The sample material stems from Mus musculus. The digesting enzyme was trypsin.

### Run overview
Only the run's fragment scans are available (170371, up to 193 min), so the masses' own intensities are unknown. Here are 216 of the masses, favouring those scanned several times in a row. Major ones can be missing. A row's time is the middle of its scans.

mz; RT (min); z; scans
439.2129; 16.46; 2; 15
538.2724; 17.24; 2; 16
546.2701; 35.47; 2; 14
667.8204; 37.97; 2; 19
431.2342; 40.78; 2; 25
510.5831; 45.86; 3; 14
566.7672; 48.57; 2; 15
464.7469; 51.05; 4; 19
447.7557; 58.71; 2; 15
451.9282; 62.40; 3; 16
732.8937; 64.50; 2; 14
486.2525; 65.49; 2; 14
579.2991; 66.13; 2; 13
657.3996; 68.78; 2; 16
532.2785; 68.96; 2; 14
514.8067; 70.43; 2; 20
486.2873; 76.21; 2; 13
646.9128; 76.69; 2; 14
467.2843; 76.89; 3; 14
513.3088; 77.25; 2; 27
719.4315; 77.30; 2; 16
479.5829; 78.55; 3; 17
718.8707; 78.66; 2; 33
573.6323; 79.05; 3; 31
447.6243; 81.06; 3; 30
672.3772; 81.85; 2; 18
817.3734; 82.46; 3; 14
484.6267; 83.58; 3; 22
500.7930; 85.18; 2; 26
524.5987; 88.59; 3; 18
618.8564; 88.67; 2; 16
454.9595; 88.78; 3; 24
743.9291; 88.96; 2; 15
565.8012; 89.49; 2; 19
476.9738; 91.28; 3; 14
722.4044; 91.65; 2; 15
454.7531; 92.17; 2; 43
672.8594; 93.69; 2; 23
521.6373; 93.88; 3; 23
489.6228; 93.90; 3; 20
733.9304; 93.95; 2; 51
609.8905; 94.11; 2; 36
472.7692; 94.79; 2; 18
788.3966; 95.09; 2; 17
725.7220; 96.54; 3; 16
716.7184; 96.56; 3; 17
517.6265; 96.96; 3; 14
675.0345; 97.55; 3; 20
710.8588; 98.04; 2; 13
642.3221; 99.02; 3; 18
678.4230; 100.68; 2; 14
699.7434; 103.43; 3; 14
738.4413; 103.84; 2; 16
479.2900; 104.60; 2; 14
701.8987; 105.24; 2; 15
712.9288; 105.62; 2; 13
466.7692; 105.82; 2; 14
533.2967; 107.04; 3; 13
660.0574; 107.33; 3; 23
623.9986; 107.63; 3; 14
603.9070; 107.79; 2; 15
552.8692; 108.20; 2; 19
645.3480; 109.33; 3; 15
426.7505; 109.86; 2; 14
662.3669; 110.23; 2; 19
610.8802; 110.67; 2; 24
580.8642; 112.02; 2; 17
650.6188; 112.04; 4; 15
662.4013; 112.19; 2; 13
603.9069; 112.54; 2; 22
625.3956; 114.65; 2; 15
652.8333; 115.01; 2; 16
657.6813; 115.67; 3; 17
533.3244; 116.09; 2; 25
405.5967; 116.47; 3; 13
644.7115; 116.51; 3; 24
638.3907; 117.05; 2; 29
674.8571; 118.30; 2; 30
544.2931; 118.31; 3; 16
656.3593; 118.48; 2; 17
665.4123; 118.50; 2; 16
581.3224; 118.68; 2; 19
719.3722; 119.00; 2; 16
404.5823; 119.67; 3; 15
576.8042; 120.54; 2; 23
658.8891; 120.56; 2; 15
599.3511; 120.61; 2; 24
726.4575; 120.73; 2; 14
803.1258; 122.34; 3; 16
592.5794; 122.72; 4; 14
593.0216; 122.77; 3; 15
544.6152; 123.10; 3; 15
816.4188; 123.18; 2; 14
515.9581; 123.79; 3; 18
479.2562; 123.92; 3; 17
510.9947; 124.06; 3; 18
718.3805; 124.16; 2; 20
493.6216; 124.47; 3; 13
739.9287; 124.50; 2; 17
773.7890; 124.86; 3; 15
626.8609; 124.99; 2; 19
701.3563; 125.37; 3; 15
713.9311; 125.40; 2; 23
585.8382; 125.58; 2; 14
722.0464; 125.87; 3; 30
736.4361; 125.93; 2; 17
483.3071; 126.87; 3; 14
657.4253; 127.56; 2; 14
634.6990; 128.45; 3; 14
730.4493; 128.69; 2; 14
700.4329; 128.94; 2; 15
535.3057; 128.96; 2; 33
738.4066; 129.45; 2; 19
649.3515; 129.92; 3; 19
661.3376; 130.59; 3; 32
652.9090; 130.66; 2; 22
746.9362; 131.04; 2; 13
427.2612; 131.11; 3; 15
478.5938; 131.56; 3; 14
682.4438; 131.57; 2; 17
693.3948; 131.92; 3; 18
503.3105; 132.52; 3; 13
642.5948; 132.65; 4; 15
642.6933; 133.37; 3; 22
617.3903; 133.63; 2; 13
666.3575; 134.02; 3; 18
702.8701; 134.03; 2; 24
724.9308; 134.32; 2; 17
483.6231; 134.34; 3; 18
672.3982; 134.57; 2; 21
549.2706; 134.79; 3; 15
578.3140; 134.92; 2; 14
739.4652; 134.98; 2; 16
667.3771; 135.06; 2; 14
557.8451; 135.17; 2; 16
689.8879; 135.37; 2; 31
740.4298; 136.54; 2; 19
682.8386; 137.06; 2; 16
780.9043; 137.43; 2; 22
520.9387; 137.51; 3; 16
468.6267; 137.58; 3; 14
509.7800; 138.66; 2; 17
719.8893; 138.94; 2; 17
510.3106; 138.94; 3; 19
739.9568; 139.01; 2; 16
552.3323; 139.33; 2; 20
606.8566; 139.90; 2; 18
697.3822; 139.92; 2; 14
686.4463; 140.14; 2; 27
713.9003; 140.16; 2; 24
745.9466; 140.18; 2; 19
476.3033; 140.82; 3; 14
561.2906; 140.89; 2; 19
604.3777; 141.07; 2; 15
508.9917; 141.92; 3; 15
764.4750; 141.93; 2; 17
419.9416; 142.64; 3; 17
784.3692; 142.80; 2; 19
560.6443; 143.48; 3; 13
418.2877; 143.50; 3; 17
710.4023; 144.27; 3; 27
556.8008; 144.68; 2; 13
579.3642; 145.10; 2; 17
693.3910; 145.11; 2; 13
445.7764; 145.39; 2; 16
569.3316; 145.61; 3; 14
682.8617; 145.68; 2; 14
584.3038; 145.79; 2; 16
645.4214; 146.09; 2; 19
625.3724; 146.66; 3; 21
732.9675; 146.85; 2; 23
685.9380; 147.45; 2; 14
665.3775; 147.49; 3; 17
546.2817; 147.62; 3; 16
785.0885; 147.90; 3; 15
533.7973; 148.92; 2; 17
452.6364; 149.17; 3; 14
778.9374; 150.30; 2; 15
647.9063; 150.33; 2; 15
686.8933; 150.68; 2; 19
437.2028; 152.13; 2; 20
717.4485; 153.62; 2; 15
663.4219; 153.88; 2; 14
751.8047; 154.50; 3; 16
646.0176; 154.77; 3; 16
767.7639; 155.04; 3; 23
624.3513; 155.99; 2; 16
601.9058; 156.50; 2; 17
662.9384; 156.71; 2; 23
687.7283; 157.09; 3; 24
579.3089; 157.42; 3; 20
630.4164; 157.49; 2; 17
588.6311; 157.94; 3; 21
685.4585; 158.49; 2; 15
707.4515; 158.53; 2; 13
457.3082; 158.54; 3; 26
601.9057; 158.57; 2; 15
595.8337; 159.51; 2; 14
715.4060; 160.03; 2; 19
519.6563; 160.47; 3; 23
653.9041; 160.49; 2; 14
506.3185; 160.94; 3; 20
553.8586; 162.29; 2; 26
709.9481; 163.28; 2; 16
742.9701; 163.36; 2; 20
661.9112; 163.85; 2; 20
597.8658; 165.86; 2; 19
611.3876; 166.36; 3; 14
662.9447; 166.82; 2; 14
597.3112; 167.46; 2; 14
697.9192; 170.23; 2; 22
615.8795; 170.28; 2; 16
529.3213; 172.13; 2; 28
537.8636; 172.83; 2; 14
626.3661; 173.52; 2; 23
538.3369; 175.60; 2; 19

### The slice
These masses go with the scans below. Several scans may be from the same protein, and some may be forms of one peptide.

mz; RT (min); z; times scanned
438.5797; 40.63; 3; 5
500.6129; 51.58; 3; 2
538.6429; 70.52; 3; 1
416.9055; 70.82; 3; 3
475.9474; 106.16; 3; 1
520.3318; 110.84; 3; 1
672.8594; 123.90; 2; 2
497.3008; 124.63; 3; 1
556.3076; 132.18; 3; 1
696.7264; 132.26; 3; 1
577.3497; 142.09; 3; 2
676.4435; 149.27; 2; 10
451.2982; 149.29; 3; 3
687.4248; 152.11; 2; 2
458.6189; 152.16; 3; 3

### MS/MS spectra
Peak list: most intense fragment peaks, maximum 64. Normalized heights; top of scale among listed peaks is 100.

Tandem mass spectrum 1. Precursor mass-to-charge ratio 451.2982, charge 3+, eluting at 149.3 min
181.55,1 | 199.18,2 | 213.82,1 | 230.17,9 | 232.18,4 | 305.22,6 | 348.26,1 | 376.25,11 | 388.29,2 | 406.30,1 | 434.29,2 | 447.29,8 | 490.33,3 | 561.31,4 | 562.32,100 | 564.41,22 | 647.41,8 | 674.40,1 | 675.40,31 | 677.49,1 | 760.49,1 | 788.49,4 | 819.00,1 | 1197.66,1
Matched peaks:
562.32	b(3)+
675.40	b(4)+
564.41	y(2)+
376.25	b(1)+
447.29	b(2)+
647.41	a(4)+
305.22	tag ion
788.49	b(5)+
434.29	y(1)-NH3+
760.49	a(5)+
677.49	y(3)+
348.26	a(1)+
What it could be:
* (+304.21)-AADLLLK(+304.21) (0.95)
Protein: Methylmalonic aciduria type A homolog, mitochondrial (Mmaa, Q8C7H1)

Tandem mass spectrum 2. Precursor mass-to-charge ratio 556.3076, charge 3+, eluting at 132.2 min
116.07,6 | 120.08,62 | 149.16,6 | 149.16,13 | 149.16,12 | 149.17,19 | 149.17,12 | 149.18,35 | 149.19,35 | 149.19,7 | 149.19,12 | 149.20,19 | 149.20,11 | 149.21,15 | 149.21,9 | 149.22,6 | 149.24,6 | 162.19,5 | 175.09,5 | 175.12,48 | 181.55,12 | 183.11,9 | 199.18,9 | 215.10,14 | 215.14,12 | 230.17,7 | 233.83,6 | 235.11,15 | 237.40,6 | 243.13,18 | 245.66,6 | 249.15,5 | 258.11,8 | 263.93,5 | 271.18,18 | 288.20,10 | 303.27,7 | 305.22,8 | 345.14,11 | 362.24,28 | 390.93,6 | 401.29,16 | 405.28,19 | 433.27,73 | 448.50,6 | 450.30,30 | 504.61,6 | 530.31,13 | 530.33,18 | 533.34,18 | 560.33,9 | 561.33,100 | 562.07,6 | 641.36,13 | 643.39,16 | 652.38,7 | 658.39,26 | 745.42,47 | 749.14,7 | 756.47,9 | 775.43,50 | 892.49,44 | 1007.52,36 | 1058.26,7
Matched peaks:
561.33	b(3)+
433.27	b(2)+
120.08	imm. F
775.43	b(5)+
175.12	y(1)+
745.42	y(6)+
892.49	y(7)+
1007.52	y(8)+
362.24	b(1)+
658.39	y(5)+
405.28	a(2)+
243.13	EL internal
533.34	a(3)+
271.18	y(2)-NH3+
530.33	y(4)+
401.29	y(3)+
235.11	FS internal
215.10	VD internal
641.36	y(5)-NH3+
215.14	EL-CO internal
345.14	SQE internal
288.20	y(2)+
305.22	tag ion
258.11	QE internal
What it could be:
* (+304.21)-GAQVDFSQELIR (0.99)
Protein: Iron-sulfur cluster assembly 2 homolog, mitochondrial (Isca2, Q9DCB8)

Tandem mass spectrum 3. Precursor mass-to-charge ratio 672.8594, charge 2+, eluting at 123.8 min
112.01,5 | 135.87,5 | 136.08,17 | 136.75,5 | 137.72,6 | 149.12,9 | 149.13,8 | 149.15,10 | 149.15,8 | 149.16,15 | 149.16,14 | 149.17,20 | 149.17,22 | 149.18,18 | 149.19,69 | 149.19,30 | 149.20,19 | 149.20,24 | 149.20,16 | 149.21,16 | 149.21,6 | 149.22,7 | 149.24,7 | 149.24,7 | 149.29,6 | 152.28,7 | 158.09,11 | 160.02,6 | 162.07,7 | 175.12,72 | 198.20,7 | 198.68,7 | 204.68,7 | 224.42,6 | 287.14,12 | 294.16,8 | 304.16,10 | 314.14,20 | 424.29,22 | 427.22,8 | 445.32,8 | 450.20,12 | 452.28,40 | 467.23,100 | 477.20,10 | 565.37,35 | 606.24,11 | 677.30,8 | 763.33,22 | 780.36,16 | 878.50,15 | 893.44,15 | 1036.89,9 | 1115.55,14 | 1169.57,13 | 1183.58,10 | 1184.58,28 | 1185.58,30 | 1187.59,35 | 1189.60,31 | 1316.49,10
Matched peaks:
467.23	y(3)+
175.12	y(1)+
452.28	b(1)+
565.37	b(2)+
424.29	a(1)+
763.33	y(6)-NH3+
314.14	PTD internal
136.08	imm. Y
780.36	y(6)+
878.50	b(5)+
893.44	y(7)+
450.20	y(3)-NH3+
287.14	y(2)-NH3+
606.24	PTDYE internal
158.09	y(1)-NH3+
304.16	y(2)+
477.20	PTDY internal
427.22	LPTD internal
What it could be:
* (+304.21)-FLPTDYER (0.95)
Protein: Formin-like protein 1 (Fmnl1, Q9JL26)

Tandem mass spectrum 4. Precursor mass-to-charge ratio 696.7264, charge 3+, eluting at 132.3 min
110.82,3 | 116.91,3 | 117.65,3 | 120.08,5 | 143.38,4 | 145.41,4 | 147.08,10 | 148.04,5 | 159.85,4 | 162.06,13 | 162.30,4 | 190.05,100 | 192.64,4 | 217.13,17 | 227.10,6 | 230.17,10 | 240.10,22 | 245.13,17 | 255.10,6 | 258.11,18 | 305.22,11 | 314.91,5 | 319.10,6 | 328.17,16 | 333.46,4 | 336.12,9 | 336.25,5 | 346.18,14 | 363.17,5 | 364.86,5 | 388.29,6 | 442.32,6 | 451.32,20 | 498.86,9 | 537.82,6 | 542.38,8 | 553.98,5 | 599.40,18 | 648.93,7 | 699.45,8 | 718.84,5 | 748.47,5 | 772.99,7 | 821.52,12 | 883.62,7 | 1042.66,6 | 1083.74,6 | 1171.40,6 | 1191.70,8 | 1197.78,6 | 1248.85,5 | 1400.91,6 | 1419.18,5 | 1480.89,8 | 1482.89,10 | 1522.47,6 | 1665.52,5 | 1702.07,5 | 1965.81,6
Matched peaks:
190.05	b(1)+
240.10	EQ-H2O internal
451.32	y(1)+
599.40	y(5)++
258.11	EQ internal
217.13	PF-CO internal
245.13	PF internal
328.17	PFT-H2O internal
346.18	PFT internal
162.06	a(1)+
821.52	y(9)++
305.22	tag ion
498.86	y(3)++
699.45	y(7)++
542.38	y(4)++
772.99	y(8)++
648.93	y(6)++
883.62	y(2)+
1083.74	y(4)+
442.32	y(2)++
1197.78	y(5)+
255.10	b(2)-CH4SO+
319.10	b(2)+
120.08	imm. F
What it could be:
* (+42.01)-M(+15.99)EQPFTVNSLK(+304.21)K(+304.21) (0.99)
Protein: AMSH-like protease (Stambpl1, Q76N33)

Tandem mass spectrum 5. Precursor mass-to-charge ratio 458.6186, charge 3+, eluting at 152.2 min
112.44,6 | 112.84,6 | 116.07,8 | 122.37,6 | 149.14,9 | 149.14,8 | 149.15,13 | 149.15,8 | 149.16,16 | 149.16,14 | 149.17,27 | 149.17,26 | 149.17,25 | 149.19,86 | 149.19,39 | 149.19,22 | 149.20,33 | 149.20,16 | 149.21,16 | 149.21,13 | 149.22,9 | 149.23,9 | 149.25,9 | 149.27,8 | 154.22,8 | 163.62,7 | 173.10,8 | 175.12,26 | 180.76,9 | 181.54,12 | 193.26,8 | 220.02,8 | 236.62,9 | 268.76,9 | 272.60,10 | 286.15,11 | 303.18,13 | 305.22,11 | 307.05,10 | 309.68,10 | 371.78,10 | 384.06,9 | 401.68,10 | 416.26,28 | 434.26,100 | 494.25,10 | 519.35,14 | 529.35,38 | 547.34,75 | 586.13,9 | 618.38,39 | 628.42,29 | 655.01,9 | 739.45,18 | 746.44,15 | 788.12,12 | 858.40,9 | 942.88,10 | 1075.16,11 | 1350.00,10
Matched peaks:
434.26	b(1)+
547.34	b(2)+
618.38	b(3)+
529.35	y(4)+
628.42	y(5)+
416.26	y(3)+
175.12	y(1)+
739.45	y(6)-NH3+
746.44	b(4)+
519.35	a(2)+
303.18	y(2)+
286.15	y(2)-NH3+
305.22	tag ion
What it could be:
* (+304.21)-ELAQVLLQR (0.99)
Protein: Methylmalonic aciduria type A homolog, mitochondrial (Mmaa, Q8C7H1)

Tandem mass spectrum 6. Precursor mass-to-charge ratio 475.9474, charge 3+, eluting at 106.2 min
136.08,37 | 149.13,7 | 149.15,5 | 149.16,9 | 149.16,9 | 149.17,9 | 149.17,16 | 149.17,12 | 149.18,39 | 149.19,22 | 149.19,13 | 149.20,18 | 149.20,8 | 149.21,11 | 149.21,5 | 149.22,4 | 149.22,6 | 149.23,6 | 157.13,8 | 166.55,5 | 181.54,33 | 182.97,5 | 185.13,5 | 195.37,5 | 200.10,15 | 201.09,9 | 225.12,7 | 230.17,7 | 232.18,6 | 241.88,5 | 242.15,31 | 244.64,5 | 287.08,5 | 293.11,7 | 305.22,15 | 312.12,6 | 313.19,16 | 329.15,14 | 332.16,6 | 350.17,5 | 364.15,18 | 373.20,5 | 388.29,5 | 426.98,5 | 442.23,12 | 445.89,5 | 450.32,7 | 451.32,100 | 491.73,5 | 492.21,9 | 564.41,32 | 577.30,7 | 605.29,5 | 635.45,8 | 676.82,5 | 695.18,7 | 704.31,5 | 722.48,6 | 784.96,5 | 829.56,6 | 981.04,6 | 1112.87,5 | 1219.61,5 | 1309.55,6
Matched peaks:
451.32	y(1)+
136.08	imm. Y
564.41	y(2)+
242.15	b(2)+
364.15	AEY internal
313.19	b(3)+
305.22	tag ion
329.15	QAE internal
442.23	b(4)+
492.21	QAEY internal
635.45	y(3)+
577.30	a(5)+
225.12	b(2)-NH3+
332.16	YVS-H2O internal
722.48	y(4)+
605.29	b(5)+
350.17	YVS internal
What it could be:
* IQAEYVSALK(+304.21) (0.99)
Protein: Methylmalonic aciduria type A homolog, mitochondrial (Mmaa, Q8C7H1)

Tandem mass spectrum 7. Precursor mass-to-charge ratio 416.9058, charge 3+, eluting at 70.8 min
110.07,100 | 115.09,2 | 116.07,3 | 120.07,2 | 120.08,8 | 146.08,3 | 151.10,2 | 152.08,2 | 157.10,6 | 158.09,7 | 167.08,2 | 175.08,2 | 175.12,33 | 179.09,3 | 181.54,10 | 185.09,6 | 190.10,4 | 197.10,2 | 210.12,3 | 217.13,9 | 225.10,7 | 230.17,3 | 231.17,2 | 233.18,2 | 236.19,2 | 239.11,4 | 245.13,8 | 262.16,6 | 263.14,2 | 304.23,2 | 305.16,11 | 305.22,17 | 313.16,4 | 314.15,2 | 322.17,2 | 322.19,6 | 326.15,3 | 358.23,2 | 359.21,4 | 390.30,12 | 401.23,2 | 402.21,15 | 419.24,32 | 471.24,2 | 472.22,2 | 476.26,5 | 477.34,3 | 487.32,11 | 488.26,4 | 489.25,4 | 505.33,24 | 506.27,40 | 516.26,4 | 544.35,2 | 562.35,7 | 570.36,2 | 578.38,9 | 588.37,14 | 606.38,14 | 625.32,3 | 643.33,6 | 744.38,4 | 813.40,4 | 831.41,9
Matched peaks:
110.07	imm. H
506.27	y(4)+
175.12	y(1)+
419.24	y(3)+
505.33	b(2)+
305.22	tag ion
402.21	y(3)-NH3+
606.38	b(3)+
588.37	b(3)-H2O+
390.30	a(1)+
305.16	y(2)-NH3+
487.32	b(2)-H2O+
831.41	y(7)+
578.38	a(3)+
120.08	imm. F
245.13	y(4)-NH3++
225.10	HS internal
158.09	y(1)-NH3+
643.33	y(5)+
157.10	SP-CO internal
322.19	y(2)+
185.09	SP internal
489.25	y(4)-NH3+
239.11	TH internal
313.16	y(5)-H2O++
813.40	y(7)-H2O+
488.26	y(4)-H2O+
744.38	y(6)+
625.32	y(5)-H2O+
210.12	y(3)++
477.34	a(2)+
326.15	STH internal
197.10	HS-CO internal
167.08	SP-H2O internal
322.17	y(5)++
401.23	y(3)-H2O+
What it could be:
* (+304.21)-LSTHSPFR (0.99)
Protein: Protein 4.1 (Epb41, P48193)

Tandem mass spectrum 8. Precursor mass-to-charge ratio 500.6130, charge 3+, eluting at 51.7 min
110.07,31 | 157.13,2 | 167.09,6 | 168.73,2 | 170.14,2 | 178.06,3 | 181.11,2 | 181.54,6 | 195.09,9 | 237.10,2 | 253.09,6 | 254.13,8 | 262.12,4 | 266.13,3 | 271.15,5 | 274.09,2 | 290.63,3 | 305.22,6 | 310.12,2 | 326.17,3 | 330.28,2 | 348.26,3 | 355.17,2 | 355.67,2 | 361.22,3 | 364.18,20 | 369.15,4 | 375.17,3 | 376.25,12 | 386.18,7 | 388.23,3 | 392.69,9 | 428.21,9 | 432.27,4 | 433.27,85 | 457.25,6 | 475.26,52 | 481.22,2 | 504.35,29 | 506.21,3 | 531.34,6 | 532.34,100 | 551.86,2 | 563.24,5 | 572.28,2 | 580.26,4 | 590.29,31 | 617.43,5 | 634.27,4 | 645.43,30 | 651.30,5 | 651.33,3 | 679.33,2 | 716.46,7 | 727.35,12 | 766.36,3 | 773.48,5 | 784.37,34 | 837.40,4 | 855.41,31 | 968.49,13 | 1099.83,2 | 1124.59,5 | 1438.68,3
Matched peaks:
532.34	b(3)+
433.27	b(2)+
475.26	y(4)+
784.37	y(7)+
855.41	y(8)+
110.07	imm. H
590.29	y(5)+
645.43	b(4)+
504.35	a(3)+
364.18	y(6)++
968.49	y(9)+
376.25	b(1)+
727.35	y(6)+
392.69	y(7)++
428.21	y(8)++
195.09	GH internal
716.46	b(5)+
386.18	DNR internal
167.09	GH-CO internal
457.25	y(4)-H2O+
305.22	tag ion
253.09	HD internal
773.48	b(6)+
271.15	NR internal
617.43	a(4)+
1124.59	y(11)+
837.40	y(8)-H2O+
766.36	y(7)-H2O+
348.26	a(1)+
266.13	AGH internal
361.22	y(3)+
572.28	y(5)-H2O+
355.17	y(6)-H2O++
310.12	GHD internal
355.67	y(6)-NH3++
What it could be:
* (+304.21)-AGVLAGHDNRVS (0.99)
Protein: Guanine nucleotide-binding protein G(I)/G(S)/G(T) subunit beta-2 (Gnb2, P62880) (or a close relative)

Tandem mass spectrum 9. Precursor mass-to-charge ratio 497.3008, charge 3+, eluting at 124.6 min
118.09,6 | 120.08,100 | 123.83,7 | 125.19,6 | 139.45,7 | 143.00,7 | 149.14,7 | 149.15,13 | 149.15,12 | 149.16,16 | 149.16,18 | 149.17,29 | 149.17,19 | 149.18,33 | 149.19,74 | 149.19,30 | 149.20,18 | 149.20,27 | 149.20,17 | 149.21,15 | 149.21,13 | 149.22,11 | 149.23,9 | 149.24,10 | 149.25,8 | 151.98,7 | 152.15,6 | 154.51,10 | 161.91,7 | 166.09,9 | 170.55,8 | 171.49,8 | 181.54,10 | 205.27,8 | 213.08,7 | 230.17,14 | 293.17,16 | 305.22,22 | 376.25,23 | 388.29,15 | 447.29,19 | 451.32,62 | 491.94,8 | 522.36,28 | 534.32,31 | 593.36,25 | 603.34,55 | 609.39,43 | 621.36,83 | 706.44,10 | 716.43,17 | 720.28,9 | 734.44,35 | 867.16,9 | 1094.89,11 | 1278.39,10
Matched peaks:
120.08	imm. F
621.36	b(4)+
451.32	y(1)+
603.34	b(4)-H2O+
609.39	y(3)+
734.44	b(5)+
534.32	b(3)+
522.36	y(2)+
593.36	a(4)+
376.25	b(1)+
305.22	tag ion
447.29	b(2)+
716.43	b(5)-H2O+
706.44	a(5)+
What it could be:
* (+304.21)-AASSLFSAK(+304.21) (0.99)
Protein: Nuclear pore complex protein Nup50 (Nup50, Q9JIH2)

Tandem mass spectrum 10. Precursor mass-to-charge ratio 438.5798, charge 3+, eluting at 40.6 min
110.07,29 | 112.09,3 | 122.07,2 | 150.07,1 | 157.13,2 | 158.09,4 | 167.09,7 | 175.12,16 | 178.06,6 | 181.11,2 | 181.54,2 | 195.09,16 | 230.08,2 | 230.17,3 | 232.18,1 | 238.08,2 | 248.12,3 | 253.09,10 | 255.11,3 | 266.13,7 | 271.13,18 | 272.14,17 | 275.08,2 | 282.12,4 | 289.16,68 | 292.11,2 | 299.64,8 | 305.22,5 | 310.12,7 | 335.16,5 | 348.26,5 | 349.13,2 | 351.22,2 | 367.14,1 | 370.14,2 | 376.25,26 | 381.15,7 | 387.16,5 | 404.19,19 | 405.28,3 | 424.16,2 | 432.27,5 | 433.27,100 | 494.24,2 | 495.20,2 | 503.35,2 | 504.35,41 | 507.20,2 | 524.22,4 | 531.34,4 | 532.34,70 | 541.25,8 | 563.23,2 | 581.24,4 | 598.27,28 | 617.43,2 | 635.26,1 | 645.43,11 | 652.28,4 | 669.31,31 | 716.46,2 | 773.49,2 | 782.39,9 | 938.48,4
Against scan 8, this peptide measures about 186.10 Da lighter. Recurring here: that scan's b(1)+, b(2)+, b(3)+, b(4)+, b(5)+ and b(6)+. Moved by the same mass, divided by the ion's charge: that scan's y(3)+ to 175.12 (y(1)+ here), y(4)+ to 289.16 (y(2)+ here), y(5)+ to 404.19 (y(3)+ here), y(6)+ to 541.25 (y(4)+ here), y(6)++ to 271.13 (y(4)++ here).
Matched peaks:
433.27	b(2)+
532.34	b(3)+
289.16	y(2)+
504.35	a(3)+
669.31	y(6)+
110.07	imm. H
598.27	y(5)+
376.25	b(1)+
404.19	y(3)+
271.13	y(4)++
272.14	y(2)-NH3+
175.12	y(1)+
195.09	GH internal
645.43	b(4)+
253.09	HD internal
782.39	y(7)+
299.64	y(5)++
541.25	y(4)+
310.12	GHD internal
266.13	AGH internal
167.09	GH-CO internal
381.15	AGHD internal
387.16	y(3)-NH3+
348.26	a(1)+
335.16	y(6)++
305.22	tag ion
938.48	y(9)+
158.09	y(1)-NH3+
652.28	y(6)-NH3+
524.22	y(4)-NH3+
581.24	y(5)-NH3+
405.28	a(2)+
112.09	imm. R-NH3
424.16	GHDN internal
230.08	DN internal
617.43	a(4)+
773.49	b(6)+
716.46	b(5)+
367.14	HDN internal
What it could be:
* (+304.21)-AGVLAGHDNR (0.99)
Protein: Guanine nucleotide-binding protein G(I)/G(S)/G(T) subunit beta-2 (Gnb2, P62880) (or a close relative)

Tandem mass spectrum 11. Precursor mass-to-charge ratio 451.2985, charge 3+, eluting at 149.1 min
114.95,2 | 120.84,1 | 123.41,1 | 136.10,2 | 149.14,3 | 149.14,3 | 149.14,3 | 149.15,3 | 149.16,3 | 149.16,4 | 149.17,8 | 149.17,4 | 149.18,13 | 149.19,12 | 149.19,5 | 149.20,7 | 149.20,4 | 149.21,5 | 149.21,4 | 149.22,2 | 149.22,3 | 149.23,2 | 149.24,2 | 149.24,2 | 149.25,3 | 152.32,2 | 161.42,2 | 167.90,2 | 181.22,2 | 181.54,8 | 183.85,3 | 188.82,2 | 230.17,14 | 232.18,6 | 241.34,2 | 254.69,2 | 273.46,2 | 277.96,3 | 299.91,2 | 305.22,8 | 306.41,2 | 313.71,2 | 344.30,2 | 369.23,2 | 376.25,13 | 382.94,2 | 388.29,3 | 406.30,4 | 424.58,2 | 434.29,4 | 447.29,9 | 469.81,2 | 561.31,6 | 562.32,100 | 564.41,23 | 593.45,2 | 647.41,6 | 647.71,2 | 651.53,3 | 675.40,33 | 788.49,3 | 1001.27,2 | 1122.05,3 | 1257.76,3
The same precursor as scan 1 and at about the same time. Shared peaks include scan 1's b(1)+, b(2)+, b(3)+, b(4)+, b(5)+ and y(2)+.
Matched peaks:
562.32	b(3)+
675.40	b(4)+
564.41	y(2)+
376.25	b(1)+
447.29	b(2)+
305.22	tag ion
647.41	a(4)+
434.29	y(1)-NH3+
788.49	b(5)+
What it could be:
* (+304.21)-AADLLLK(+304.21) (0.90)
Protein: Methylmalonic aciduria type A homolog, mitochondrial (Mmaa, Q8C7H1)

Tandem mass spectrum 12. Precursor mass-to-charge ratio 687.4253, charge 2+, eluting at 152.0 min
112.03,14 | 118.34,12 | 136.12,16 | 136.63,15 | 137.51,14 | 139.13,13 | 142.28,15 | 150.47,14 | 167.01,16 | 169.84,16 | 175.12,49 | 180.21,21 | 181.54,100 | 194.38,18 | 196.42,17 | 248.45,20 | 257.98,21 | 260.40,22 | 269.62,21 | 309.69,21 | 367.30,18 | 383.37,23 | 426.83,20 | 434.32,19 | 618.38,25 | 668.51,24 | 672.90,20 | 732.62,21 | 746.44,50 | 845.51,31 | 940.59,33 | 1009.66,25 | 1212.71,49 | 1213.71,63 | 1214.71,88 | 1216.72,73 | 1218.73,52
Same neutral mass as scan 5, at another charge and at about the same time. Shared peaks include scan 5's b(3)+, b(4)+ and y(1)+.
Matched peaks:
746.44	b(4)+
175.12	y(1)+
940.59	y(8)+
845.51	b(5)+
618.38	b(3)+
What it could be:
* (+304.21)-ELAQVLLQR (0.98)
Protein: Methylmalonic aciduria type A homolog, mitochondrial (Mmaa, Q8C7H1)

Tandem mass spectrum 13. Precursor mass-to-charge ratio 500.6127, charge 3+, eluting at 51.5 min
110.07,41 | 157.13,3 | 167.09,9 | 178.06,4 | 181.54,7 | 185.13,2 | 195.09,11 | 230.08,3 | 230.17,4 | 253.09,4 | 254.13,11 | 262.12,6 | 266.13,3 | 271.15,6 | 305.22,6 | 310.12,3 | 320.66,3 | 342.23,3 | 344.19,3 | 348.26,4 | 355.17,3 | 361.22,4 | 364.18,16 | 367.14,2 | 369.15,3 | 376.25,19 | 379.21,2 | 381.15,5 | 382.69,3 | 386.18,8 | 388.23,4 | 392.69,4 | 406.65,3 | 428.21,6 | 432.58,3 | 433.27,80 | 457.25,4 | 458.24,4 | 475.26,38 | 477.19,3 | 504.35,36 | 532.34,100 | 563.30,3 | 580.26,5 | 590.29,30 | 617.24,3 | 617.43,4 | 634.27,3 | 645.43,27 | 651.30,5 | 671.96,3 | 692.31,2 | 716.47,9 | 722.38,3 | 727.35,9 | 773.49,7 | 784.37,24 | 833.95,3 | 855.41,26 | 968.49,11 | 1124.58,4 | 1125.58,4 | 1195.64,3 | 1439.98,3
The same precursor as scan 8 and at about the same time. Recurring here: that scan's y(6)+, y(6)++, y(7)+, y(7)++, y(8)+, y(8)++, y(9)+ and y(11)+.
Matched peaks:
532.34	b(3)+
433.27	b(2)+
110.07	imm. H
475.26	y(4)+
504.35	a(3)+
590.29	y(5)+
645.43	b(4)+
855.41	y(8)+
784.37	y(7)+
376.25	b(1)+
364.18	y(6)++
968.49	y(9)+
195.09	GH internal
167.09	GH-CO internal
727.35	y(6)+
716.47	b(5)+
386.18	DNR internal
773.49	b(6)+
271.15	NR internal
305.22	tag ion
428.21	y(8)++
381.15	AGHD internal
457.25	y(4)-H2O+
617.43	a(4)+
392.69	y(7)++
1125.58	y(11)+ isotope
348.26	a(1)+
361.22	y(3)+
458.24	y(4)-NH3+
253.09	HD internal
1124.58	y(11)+
157.13	LA-CO internal
230.08	DN internal
355.17	y(6)-H2O++
310.12	GHD internal
344.19	y(3)-NH3+
266.13	AGH internal
185.13	LA internal
367.14	HDN internal
What it could be:
* (+304.21)-AGVLAGHDNRVS (0.99)
Protein: Guanine nucleotide-binding protein G(I)/G(S)/G(T) subunit beta-2 (Gnb2, P62880) (or a close relative)

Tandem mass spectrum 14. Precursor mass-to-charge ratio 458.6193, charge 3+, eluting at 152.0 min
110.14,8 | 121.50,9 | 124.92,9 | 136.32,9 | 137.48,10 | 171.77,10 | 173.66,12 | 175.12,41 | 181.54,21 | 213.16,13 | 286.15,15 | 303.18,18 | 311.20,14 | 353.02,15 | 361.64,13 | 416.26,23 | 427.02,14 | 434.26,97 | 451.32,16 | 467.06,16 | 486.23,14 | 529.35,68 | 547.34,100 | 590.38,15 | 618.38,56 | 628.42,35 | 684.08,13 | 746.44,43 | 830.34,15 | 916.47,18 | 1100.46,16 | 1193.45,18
The same neutral mass as scan 12, at another charge and at about the same time. Shared peaks include scan 12's b(3)+, b(4)+ and y(1)+.
Matched peaks:
547.34	b(2)+
434.26	b(1)+
529.35	y(4)+
618.38	b(3)+
746.44	b(4)+
175.12	y(1)+
628.42	y(5)+
416.26	y(3)+
303.18	y(2)+
286.15	y(2)-NH3+
590.38	a(3)+
213.16	VL internal
What it could be:
* (+304.21)-ELAQVLLQR (0.99)
Protein: Methylmalonic aciduria type A homolog, mitochondrial (Mmaa, Q8C7H1)

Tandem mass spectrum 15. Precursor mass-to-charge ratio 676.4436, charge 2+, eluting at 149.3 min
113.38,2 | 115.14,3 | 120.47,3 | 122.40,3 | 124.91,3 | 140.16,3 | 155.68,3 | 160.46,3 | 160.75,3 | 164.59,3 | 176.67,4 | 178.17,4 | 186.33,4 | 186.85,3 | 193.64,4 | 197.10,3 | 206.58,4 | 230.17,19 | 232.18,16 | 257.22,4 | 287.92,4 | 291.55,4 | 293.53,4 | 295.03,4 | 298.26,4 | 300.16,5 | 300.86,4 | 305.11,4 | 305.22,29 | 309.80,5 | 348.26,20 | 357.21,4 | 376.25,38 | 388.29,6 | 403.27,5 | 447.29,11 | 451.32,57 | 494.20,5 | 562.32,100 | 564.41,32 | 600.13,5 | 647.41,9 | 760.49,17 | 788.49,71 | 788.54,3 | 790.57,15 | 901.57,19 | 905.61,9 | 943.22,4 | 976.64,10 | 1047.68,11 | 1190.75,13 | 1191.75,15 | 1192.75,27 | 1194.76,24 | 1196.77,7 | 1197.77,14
The same neutral mass as scan 1, in a different charge state and at about the same time. The peaks in common include scan 1's b(1)+, b(2)+, b(3)+, b(5)+ and y(2)+.
Matched peaks:
562.32	b(3)+
788.49	b(5)+
451.32	y(1)+
376.25	b(1)+
564.41	y(2)+
305.22	tag ion
348.26	a(1)+
901.57	b(6)+
760.49	a(5)+
790.57	y(4)+
447.29	b(2)+
976.64	y(6)+
905.61	y(5)+
300.16	ADL internal
What it could be:
* (+304.21)-AADLLLK(+304.21) (0.90)
Protein: Methylmalonic aciduria type A homolog, mitochondrial (Mmaa, Q8C7H1)

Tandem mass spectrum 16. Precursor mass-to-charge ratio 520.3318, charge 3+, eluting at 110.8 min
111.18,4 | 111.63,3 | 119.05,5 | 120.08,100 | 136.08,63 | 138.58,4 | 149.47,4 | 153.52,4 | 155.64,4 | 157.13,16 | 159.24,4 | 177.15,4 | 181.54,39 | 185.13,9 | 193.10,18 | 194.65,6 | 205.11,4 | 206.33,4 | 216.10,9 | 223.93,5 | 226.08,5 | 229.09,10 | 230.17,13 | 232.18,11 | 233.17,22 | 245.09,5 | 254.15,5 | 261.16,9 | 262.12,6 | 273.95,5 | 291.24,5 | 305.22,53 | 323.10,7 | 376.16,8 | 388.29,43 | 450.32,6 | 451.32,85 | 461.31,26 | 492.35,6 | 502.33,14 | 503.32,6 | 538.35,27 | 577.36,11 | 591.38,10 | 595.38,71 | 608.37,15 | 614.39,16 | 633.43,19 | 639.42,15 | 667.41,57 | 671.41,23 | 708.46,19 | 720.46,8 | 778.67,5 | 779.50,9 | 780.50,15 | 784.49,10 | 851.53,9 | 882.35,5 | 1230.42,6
Matched peaks:
120.08	imm. F
451.32	y(1)+
595.38	y(3)+
667.41	b(3)+
305.22	tag ion
538.35	y(2)+
233.17	FL-CO internal
708.46	y(4)+
157.13	LA-CO internal
780.50	b(4)+
639.42	a(3)+
502.33	b(2)-H2O+
577.36	y(3)-H2O+
185.13	LA internal
779.50	y(5)+
261.16	FL internal
851.53	b(5)+
503.32	b(2)-NH3+
492.35	a(2)+
What it could be:
* SK(+304.21)FLALGSK(+304.21) (0.99)
Protein: Protein 4.1 (Epb41, P48193)

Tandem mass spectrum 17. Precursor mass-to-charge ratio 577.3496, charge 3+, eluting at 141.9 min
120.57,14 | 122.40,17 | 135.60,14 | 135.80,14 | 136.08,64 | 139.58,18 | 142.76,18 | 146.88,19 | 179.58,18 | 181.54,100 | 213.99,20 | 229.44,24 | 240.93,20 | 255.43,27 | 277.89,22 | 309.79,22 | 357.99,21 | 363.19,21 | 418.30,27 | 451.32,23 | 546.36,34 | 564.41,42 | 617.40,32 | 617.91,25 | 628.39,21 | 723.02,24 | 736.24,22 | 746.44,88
Relative to scan 6, the neutral mass is about 304.21 Da heavier. Shared peaks include that scan's y(1)+ and y(2)+. Shifted by that mass: scan 6's b(2)+ to 546.36, b(3)+ to 617.40, b(4)+ to 746.44.
Matched peaks:
746.44	b(4)+
136.08	imm. Y
564.41	y(2)+
546.36	b(2)+
617.40	b(3)+
418.30	b(1)+
451.32	y(1)+
What it could be:
* (+304.21)-IQAEYVSALK(+304.21) (0.90)
Protein: Methylmalonic aciduria type A homolog, mitochondrial (Mmaa, Q8C7H1)

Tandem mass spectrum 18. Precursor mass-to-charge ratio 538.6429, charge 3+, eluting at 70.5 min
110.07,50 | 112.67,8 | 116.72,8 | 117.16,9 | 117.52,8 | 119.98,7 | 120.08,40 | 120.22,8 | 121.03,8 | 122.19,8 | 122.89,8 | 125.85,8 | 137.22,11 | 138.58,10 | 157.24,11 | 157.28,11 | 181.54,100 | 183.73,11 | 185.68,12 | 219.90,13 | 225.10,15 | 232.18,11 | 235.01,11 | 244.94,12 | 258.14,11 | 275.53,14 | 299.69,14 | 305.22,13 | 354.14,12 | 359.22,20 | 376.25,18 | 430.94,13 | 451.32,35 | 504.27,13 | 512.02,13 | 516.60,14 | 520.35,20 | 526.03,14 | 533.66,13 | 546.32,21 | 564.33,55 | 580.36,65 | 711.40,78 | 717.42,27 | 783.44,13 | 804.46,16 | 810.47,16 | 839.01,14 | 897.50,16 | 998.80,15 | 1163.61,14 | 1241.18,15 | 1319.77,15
Matched peaks:
711.40	b(4)+
580.36	y(2)+
564.33	b(3)+
110.07	imm. H
120.08	imm. F
451.32	y(1)+
717.42	y(3)+
546.32	b(3)-H2O+
359.22	y(3)++
376.25	b(1)+
804.46	y(4)+
897.50	b(6)+
810.47	b(5)+
225.10	SH internal
1163.61	b(8)+
305.22	tag ion
354.14	SHE internal
What it could be:
* (+304.21)-ASTFVSHEK(+304.21) (0.99)
Protein: LETM1 domain-containing protein 1 (Letmd1, Q924L1)

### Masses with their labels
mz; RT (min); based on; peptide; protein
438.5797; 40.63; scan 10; (+304.21)-AGVLAGHDNR; Gnb2 (or a close relative)
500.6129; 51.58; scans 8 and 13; (+304.21)-AGVLAGHDNRVS; Gnb2 (or a close relative)
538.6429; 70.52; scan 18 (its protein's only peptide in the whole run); (+304.21)-ASTFVSHEK(+304.21); Letmd1 (rests on one peptide)
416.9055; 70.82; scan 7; (+304.21)-LSTHSPFR; Epb41
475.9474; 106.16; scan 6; IQAEYVSALK(+304.21); Mmaa
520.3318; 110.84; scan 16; SK(+304.21)FLALGSK(+304.21); Epb41
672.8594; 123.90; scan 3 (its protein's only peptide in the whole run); (+304.21)-FLPTDYER; Fmnl1 (rests on one peptide)
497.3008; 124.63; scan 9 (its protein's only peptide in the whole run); (+304.21)-AASSLFSAK(+304.21); Nup50 (rests on one peptide)
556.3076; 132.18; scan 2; (+304.21)-GAQVDFSQELIR; Isca2
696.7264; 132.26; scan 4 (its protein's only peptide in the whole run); (+42.01)-M(+15.99)EQPFTVNSLK(+304.21)K(+304.21); Stambpl1 (rests on one peptide)
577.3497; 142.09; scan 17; (+304.21)-IQAEYVSALK(+304.21); Mmaa
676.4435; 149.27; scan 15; (+304.21)-AADLLLK(+304.21); Mmaa
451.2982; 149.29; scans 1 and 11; (+304.21)-AADLLLK(+304.21); Mmaa
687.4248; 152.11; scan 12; (+304.21)-ELAQVLLQR; Mmaa
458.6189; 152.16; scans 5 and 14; (+304.21)-ELAQVLLQR; Mmaa

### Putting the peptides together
- Scans 1, 5, 6, 11, 12, 14, 15 and 17: 3 peptides of Methylmalonic aciduria type A homolog, mitochondrial (Mmaa, Q8C7H1). These scans cover residues 114-122, 299-308 and 403-409 of its 415 residues.
- Scans 7 and 16: 2 peptides of Protein 4.1 (Epb41, P48193). These scans cover residues 499-507 and 702-709 of its 858 residues.
- Scans 8, 10 and 13: 2 peptides of Guanine nucleotide-binding protein G(I)/G(S)/G(T) subunit beta-2 (Gnb2, P62880). These scans cover residues 305-316 of its 340 residues. Each could also come from a close relative.